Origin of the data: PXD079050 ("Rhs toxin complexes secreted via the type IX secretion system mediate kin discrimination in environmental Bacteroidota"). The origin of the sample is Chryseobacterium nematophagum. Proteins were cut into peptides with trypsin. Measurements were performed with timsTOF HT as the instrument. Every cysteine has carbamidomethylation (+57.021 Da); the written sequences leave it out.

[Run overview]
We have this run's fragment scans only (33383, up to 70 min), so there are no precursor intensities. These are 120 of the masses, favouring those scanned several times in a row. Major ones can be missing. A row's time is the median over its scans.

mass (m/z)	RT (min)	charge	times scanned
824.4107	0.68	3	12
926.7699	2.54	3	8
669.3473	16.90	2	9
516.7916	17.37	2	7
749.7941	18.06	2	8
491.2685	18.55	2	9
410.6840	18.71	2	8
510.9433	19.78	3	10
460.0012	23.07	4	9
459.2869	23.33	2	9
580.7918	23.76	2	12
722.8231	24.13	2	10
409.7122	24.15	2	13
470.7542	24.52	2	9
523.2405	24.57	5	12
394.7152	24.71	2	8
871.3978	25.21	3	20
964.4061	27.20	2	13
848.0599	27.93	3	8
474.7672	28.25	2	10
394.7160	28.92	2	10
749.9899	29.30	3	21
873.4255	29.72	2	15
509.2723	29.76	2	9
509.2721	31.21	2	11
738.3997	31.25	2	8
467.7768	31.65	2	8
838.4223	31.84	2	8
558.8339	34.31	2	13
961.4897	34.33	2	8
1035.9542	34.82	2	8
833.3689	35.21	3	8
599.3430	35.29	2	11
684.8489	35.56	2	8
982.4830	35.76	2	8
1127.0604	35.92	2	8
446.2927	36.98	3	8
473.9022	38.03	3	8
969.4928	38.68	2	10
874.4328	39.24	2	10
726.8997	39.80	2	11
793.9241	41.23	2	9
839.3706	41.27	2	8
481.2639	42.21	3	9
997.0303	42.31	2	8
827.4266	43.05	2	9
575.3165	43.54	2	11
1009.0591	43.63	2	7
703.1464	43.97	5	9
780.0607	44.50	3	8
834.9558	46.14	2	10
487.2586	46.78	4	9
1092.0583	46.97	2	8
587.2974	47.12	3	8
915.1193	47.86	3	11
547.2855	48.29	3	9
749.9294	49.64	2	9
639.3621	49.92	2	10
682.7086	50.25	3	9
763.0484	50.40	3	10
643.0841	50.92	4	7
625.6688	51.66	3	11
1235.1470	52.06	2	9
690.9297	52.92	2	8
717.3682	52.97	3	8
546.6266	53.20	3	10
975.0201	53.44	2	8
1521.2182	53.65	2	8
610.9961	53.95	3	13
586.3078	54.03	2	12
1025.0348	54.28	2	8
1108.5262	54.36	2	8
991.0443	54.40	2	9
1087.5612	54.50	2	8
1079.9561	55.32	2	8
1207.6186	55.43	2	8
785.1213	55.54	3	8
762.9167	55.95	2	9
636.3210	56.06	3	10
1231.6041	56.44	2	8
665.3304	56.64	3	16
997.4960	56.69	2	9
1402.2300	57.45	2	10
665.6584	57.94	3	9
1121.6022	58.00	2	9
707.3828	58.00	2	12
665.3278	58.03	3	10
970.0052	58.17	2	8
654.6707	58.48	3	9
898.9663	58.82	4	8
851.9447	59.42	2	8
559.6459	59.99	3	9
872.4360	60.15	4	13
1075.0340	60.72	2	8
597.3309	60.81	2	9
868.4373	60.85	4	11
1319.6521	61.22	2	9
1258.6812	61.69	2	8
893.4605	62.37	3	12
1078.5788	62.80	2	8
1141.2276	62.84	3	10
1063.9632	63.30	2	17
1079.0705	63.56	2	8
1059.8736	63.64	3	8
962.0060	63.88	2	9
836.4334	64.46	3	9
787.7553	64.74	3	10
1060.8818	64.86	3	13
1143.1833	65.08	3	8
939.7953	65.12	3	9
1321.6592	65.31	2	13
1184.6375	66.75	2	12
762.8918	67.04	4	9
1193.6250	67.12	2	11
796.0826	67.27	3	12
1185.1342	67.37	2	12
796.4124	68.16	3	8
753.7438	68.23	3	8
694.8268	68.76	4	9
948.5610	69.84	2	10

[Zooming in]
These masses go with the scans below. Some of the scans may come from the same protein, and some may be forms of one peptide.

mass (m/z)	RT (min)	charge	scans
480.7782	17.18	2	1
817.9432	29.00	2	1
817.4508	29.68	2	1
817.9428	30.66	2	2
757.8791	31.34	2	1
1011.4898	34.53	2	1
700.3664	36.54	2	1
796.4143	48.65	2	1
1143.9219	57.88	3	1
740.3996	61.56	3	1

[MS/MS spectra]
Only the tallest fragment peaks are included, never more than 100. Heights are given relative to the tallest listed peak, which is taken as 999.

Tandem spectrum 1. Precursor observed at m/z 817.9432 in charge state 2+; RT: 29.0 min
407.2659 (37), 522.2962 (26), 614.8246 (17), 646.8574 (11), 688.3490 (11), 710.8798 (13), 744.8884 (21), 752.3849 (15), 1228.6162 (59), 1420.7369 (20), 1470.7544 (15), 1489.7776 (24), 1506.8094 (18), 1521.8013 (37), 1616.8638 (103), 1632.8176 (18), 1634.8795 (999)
Best candidate: LTEEEKNRLN[+0.9840]FLK
Certainty: good, 95%
Could also be: LTEEEKN[+0.9840]RLNFLK [speculative, 5%]
The peaks do not settle the modification site.
Fragment matches, assuming the first: prec (1634.8795) | b10 (1228.6162) | y3 (407.2659) | y12 (1521.8013) | y4 (522.2962) | b12++ (744.8884) | y11 (1420.7369) | b12-H2O (1470.7544) | y12-H2O++ (752.3849) | y11++ (710.8798) | b11++ (688.3490)

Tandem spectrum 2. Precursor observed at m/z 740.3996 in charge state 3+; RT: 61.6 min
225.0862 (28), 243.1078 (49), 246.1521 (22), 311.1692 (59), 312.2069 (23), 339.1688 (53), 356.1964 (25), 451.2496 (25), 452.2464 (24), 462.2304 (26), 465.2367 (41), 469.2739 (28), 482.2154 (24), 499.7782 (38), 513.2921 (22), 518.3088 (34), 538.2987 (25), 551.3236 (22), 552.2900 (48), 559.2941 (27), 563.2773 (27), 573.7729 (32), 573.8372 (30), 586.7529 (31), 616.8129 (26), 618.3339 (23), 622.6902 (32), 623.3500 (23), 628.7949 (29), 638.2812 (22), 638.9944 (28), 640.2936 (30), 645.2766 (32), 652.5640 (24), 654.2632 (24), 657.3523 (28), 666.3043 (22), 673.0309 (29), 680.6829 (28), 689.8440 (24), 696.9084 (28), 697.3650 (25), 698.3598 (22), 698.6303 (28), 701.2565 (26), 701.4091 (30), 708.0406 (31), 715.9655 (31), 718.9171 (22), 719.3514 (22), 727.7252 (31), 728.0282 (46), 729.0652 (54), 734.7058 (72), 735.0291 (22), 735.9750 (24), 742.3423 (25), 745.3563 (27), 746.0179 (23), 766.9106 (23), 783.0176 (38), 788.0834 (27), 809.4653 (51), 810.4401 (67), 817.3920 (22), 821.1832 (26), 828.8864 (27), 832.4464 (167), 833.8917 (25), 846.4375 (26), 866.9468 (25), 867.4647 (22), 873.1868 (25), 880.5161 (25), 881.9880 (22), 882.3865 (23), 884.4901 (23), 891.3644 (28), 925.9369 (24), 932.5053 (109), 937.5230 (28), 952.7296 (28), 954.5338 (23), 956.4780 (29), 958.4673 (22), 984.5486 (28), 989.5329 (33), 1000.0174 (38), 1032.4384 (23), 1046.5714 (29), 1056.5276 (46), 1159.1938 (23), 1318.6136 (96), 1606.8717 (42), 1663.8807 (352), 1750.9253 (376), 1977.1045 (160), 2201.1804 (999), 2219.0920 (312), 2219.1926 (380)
Best candidate: QNLLSGTIQNDILKEFMVR
Certainty: good, 90%
Fragment matches: prec (2219.1926) | y15 (1750.9253) | y14 (1663.8807) | y14++ (832.4464) | y17 (1977.1045) | y16++ (932.5053) | b8-NH3 (810.4401) | b3-NH3 (339.1688) | b8-H2O (809.4653) | b2 (243.1078) | y4 (552.2900) | y13 (1606.8717) | y8++ (518.3088) | b4 (469.2739) | b9-H2O (937.5230) | y15-H2O++ (866.9468) | b7-NH3 (697.3650) | b3 (356.1964) | b5-H2O (538.2987) | b4-NH3 (452.2464) | y15-NH3++ (867.4647)

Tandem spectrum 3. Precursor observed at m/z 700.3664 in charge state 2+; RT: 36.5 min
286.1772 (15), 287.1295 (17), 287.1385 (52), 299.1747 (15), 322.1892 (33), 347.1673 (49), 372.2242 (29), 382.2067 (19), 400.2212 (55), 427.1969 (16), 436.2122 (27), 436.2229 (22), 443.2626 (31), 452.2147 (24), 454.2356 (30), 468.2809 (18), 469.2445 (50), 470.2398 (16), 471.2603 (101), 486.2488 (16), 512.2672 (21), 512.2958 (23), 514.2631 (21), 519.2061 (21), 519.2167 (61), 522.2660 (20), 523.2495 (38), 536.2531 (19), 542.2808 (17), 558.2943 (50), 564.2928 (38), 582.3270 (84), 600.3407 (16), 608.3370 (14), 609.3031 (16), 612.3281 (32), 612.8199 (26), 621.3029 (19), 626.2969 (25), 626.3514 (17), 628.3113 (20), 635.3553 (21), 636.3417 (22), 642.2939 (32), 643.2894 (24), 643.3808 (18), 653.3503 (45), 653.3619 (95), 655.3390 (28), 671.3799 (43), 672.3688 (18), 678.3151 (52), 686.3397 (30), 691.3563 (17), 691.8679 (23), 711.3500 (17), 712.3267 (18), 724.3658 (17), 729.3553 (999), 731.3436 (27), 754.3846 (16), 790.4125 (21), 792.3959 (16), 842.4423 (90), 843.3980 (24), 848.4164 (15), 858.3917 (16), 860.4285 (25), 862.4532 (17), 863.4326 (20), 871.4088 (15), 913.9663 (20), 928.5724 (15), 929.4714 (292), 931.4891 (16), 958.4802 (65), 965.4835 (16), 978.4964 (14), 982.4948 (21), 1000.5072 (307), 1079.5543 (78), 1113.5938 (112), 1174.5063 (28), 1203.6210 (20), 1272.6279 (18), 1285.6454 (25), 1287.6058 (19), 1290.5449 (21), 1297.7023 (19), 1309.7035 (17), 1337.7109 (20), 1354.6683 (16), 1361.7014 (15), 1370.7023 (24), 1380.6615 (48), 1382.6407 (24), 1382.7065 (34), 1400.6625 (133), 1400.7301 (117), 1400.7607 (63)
Best candidate: no confident match

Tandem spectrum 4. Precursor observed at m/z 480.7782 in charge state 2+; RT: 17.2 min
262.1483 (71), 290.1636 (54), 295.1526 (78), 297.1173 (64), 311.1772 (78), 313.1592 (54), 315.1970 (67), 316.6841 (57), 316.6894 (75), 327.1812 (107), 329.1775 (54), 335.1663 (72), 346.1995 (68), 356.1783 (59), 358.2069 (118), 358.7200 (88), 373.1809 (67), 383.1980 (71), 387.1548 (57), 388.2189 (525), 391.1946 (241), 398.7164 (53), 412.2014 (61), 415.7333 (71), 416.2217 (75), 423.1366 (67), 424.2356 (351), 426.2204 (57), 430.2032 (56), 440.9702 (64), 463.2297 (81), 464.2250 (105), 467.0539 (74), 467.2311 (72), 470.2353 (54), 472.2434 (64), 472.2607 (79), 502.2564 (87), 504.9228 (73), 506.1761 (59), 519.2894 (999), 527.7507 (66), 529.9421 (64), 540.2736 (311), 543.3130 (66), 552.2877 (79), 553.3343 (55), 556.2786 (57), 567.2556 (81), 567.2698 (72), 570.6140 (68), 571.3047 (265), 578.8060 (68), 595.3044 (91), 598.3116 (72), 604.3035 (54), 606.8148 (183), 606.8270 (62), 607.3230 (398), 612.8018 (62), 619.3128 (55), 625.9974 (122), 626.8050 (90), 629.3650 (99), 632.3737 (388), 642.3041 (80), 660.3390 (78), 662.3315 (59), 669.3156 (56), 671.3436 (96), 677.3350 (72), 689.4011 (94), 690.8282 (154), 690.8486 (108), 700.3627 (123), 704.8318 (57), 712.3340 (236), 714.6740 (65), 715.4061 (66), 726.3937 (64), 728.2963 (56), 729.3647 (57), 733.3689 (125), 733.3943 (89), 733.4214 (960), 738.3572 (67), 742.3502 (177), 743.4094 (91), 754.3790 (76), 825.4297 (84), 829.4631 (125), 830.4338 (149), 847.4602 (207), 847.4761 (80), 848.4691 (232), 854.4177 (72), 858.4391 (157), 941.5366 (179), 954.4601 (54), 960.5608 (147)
Best candidate: LNTIKESR
Certainty: firm, 99%
Fragment matches: y4 (519.2894) | y6 (733.4214) | y5 (632.3737) | y7++ (424.2356) | y3 (391.1946) | y7 (847.4602) | y7-NH3 (830.4338) | y7-H2O (829.4631) | y6-H2O++ (358.2069) | y4-NH3 (502.2564) | prec-NH3++ (472.2607) | y5++ (316.6894) | y2 (262.1483) | y3-H2O (373.1809) | y6-H2O (715.4061) | b5-NH3 (553.3343) | b3 (329.1775)

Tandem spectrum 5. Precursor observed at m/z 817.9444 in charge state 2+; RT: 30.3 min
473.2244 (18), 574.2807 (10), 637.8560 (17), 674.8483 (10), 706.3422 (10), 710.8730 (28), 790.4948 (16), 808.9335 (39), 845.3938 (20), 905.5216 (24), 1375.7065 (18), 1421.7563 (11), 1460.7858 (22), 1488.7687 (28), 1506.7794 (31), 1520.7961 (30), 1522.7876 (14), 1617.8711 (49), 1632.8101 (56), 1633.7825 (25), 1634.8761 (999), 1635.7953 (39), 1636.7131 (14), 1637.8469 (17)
Best candidate: LTEEEKN[+0.9840]RLNFLK
Certainty: good, 90%
Fragment matches: prec (1634.8761) | prec-H2O++ (808.9335) | b12 (1488.7687) | y11++ (710.8730) | y7 (905.5216) | a12 (1460.7858) | b7 (845.3938) | b4 (473.2244) | y6 (790.4948)

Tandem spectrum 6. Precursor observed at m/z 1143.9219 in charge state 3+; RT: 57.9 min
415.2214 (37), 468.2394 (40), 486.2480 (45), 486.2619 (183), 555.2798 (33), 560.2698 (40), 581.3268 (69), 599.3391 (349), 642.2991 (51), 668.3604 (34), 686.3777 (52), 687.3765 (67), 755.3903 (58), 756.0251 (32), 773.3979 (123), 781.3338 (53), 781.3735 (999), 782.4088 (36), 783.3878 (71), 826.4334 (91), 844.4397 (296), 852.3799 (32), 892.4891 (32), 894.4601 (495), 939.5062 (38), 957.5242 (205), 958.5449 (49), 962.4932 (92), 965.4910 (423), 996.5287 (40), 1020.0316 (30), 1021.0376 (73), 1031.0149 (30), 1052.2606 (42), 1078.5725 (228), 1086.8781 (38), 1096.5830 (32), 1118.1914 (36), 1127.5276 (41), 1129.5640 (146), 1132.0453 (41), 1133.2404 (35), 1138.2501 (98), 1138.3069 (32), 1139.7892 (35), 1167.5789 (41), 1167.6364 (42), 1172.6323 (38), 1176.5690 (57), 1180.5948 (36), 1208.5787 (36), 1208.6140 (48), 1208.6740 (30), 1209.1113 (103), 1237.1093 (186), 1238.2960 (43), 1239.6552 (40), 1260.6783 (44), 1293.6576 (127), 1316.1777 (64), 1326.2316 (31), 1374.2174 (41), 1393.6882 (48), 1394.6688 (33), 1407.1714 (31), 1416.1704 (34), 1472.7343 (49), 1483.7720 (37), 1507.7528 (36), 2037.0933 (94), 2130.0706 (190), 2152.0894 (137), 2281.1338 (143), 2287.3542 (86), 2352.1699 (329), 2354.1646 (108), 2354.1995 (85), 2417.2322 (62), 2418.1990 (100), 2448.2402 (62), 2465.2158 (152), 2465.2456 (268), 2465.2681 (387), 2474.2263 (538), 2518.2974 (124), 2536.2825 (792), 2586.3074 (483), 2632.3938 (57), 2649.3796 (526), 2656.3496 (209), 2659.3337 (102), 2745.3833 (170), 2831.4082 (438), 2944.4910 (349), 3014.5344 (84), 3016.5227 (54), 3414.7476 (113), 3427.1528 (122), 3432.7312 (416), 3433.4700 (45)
Best candidate: TAIEALSSALGGTQSLHTNALDEAIALPTDYSAK
Certainty: firm, 99%
Fragment matches: y7 (781.3735) | b26 (2536.2825) | b27 (2649.3796) | y8 (894.4601) | y25 (2586.3074) | y28 (2831.4082) | y9 (965.4910) | b6 (599.3391) | y29 (2944.4910) | b24 (2352.1699) | b9 (844.4397) | b25 (2465.2456) | y10 (1078.5725) | b10 (957.5242) | y20 (2130.0706) | y24++ (1237.1093) | b5 (486.2619) | y21++ (1129.5640) | b23 (2281.1338) | b22 (2152.0894) | y25++ (1293.6576) | b26-H2O (2518.2974) | b8 (773.3979) | y23++ M+1 (1209.1113) | prec-NH3+++ (1138.2501) | b21 (2037.0933) | b20++ (962.4932) | b9-H2O (826.4334) | b6-H2O (581.3268) | b27-H2O++ (1316.1777) | b25-NH3 (2448.2402) | b8-H2O (755.3903) | b27-NH3 (2632.3938) | b24++ (1176.5690) | b7 (686.3777) | y29++ (1472.7343) | y23++ (1208.6140) | y13 (1393.6882) | b23-H2O++ (1132.0453) | b24-H2O++ (1167.5789) | y4 (468.2394) | b11-H2O (996.5287) | b10-H2O (939.5062) | b13 (1172.6323) | b4 (415.2214) | b16-NH3 (1483.7720) | b7-H2O (668.3604)

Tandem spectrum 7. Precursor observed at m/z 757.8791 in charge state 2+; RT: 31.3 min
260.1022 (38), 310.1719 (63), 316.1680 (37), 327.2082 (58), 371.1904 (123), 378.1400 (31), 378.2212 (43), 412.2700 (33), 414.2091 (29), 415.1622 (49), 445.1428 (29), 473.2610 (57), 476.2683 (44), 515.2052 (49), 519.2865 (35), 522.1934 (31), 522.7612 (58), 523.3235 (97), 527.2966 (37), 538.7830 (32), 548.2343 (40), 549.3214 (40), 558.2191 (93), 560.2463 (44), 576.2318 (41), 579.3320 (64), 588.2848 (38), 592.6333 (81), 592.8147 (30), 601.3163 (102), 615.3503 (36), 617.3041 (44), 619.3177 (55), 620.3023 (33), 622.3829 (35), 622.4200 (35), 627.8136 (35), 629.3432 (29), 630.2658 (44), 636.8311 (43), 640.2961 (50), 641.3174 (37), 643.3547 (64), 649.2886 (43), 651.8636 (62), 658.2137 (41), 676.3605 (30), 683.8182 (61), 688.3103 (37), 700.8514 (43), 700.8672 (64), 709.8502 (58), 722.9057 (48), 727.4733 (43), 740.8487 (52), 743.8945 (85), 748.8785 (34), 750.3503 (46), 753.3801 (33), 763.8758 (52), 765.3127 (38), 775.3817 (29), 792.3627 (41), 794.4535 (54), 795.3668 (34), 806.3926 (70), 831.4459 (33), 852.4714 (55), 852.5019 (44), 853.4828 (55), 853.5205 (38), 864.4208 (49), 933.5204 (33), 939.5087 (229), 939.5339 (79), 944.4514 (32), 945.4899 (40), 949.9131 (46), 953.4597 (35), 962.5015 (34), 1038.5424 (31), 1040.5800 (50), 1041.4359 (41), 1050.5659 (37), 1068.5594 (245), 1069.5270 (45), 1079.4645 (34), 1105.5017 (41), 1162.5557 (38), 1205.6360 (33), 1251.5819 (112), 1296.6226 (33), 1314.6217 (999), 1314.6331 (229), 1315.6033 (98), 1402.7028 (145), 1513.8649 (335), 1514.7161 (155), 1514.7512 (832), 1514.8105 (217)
Best candidate: TVDMESTEVFTKK
Certainty: firm, 99%
Fragment matches: y11 (1314.6217) | y9 (1068.5594) | y8 (939.5087) | y4 (523.3235) | b5-H2O (558.2191) | y7 (852.4714) | b5 (576.2318) | a5 (548.2343) | y9-H2O (1050.5659) | y5 (622.3829) | prec-H2O++ (748.8785) | y11-H2O (1296.6226)

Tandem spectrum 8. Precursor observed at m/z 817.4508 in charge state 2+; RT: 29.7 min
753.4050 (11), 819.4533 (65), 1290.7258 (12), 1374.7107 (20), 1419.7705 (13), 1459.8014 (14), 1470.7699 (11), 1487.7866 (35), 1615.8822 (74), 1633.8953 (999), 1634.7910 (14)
Best candidate: LTEEEKNRLNFLK
Certainty: good, 90%
Fragment matches: prec (1633.8953) | b12 (1487.7866) | b11 (1374.7107) | y11 (1419.7705) | y10 (1290.7258) | b12-NH3 (1470.7699)

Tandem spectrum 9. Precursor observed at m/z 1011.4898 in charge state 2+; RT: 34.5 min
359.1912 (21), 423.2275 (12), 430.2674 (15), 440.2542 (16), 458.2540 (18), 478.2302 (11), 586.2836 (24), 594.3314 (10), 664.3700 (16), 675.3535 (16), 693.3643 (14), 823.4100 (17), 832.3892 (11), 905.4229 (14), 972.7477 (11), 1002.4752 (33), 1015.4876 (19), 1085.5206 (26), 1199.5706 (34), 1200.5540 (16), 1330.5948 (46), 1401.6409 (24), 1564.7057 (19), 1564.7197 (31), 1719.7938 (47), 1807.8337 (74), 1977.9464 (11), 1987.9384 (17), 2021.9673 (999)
Best candidate: TISGVYAMNAGKNEYFEK
Certainty: firm, 99%
Fragment matches: prec (2021.9673) | y16 (1807.8337) | y11 (1330.5948) | y10 (1199.5706) | prec-H2O++ (1002.4752) | y9 (1085.5206) | y12 (1401.6409) | y4 (586.2836) | b4 (359.1912) | y13 (1564.7057) | b5 (458.2540) | b8 (823.4100) | b5-H2O (440.2542) | a5 (430.2674) | y3 (423.2275) | y14++ (832.3892)

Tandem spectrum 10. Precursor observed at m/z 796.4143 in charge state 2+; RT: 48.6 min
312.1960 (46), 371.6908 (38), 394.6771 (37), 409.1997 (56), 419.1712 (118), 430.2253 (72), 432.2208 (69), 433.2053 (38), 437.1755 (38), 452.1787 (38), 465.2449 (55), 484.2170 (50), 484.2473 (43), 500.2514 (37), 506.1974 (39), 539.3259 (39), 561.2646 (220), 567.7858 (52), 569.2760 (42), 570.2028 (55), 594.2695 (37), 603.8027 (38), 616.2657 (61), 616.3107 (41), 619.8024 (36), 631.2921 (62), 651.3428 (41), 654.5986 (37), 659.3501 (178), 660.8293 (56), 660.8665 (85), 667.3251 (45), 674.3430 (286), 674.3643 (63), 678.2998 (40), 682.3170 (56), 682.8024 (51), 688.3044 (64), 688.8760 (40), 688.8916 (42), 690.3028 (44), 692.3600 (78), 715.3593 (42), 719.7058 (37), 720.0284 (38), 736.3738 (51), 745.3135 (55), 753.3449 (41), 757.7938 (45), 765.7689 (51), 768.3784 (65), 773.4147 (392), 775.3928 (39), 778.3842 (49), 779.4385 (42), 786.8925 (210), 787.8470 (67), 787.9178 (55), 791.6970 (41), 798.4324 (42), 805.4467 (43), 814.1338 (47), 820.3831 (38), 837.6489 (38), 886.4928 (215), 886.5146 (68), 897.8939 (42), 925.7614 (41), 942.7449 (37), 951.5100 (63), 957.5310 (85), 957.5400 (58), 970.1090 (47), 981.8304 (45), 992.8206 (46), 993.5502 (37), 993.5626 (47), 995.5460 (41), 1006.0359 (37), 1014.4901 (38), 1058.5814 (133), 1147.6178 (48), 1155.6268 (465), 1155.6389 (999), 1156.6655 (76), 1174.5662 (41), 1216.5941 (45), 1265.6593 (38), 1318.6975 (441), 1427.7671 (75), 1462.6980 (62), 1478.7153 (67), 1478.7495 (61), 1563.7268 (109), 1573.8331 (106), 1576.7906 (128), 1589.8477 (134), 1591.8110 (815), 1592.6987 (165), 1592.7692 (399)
Best candidate: WSYPTAIVLEGAER
Certainty: firm, 99%
Fragment matches: y11 (1155.6389) | prec (1591.8110) | y12 (1318.6975) | y7 (773.4147) | y6 (674.3430) | y5 (561.2646) | y8 (886.4928) | y10 (1058.5814) | b3-H2O (419.1712) | y4 (432.2208) | b6-H2O (688.3044) | y9 (957.5400) | y12-NH3++ (651.3428) | b3 (437.1755) | int YPTA (433.2053)

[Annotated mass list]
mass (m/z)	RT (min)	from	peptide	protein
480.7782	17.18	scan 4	LNTIKESR	methylmalonyl-CoA mutase (A0A3M7LD41)
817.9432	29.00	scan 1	LTEEEKNRLN[+0.9840]FLK (site uncertain)	CSN1S2 of Bos taurus, a contaminant
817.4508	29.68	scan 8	LTEEEKNRLNFLK	CSN1S2 of Bos taurus, a contaminant
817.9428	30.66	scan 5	LTEEEKN[+0.9840]RLNFLK	CSN1S2 of Bos taurus, a contaminant
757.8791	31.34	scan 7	TVDMESTEVFTKK	CSN1S2 of Bos taurus, a contaminant
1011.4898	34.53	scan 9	TISGVYAMNAGKNEYFEK	methylmalonyl-CoA mutase (A0A3M7LD41)
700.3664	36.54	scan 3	no label	-
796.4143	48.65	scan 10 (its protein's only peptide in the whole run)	WSYPTAIVLEGAER	Glycoside hydrolase family 88 protein (A0A3M7TDF4) (rests on one peptide)
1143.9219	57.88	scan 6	TAIEALSSALGGTQSLHTNALDEAIALPTDYSAK	methylmalonyl-CoA mutase (A0A3M7LD41)
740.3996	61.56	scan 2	QNLLSGTIQNDILKEFMVR	methylmalonyl-CoA mutase (A0A3M7LD41)

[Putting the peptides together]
- Scans 1, 5, 7 and 8: 2 peptides of Alpha-S2-casein (CSN1S2, P02663, Bos taurus), a common contaminant. These scans cover residues 153-165 and 168-180 of its 222 residues.
- Scans 2, 4, 6 and 9: 4 peptides of methylmalonyl-CoA mutase (D1632_01210, A0A3M7LD41). These scans cover residues 174-192, 333-366, 482-489 and 546-563 of its 705 residues.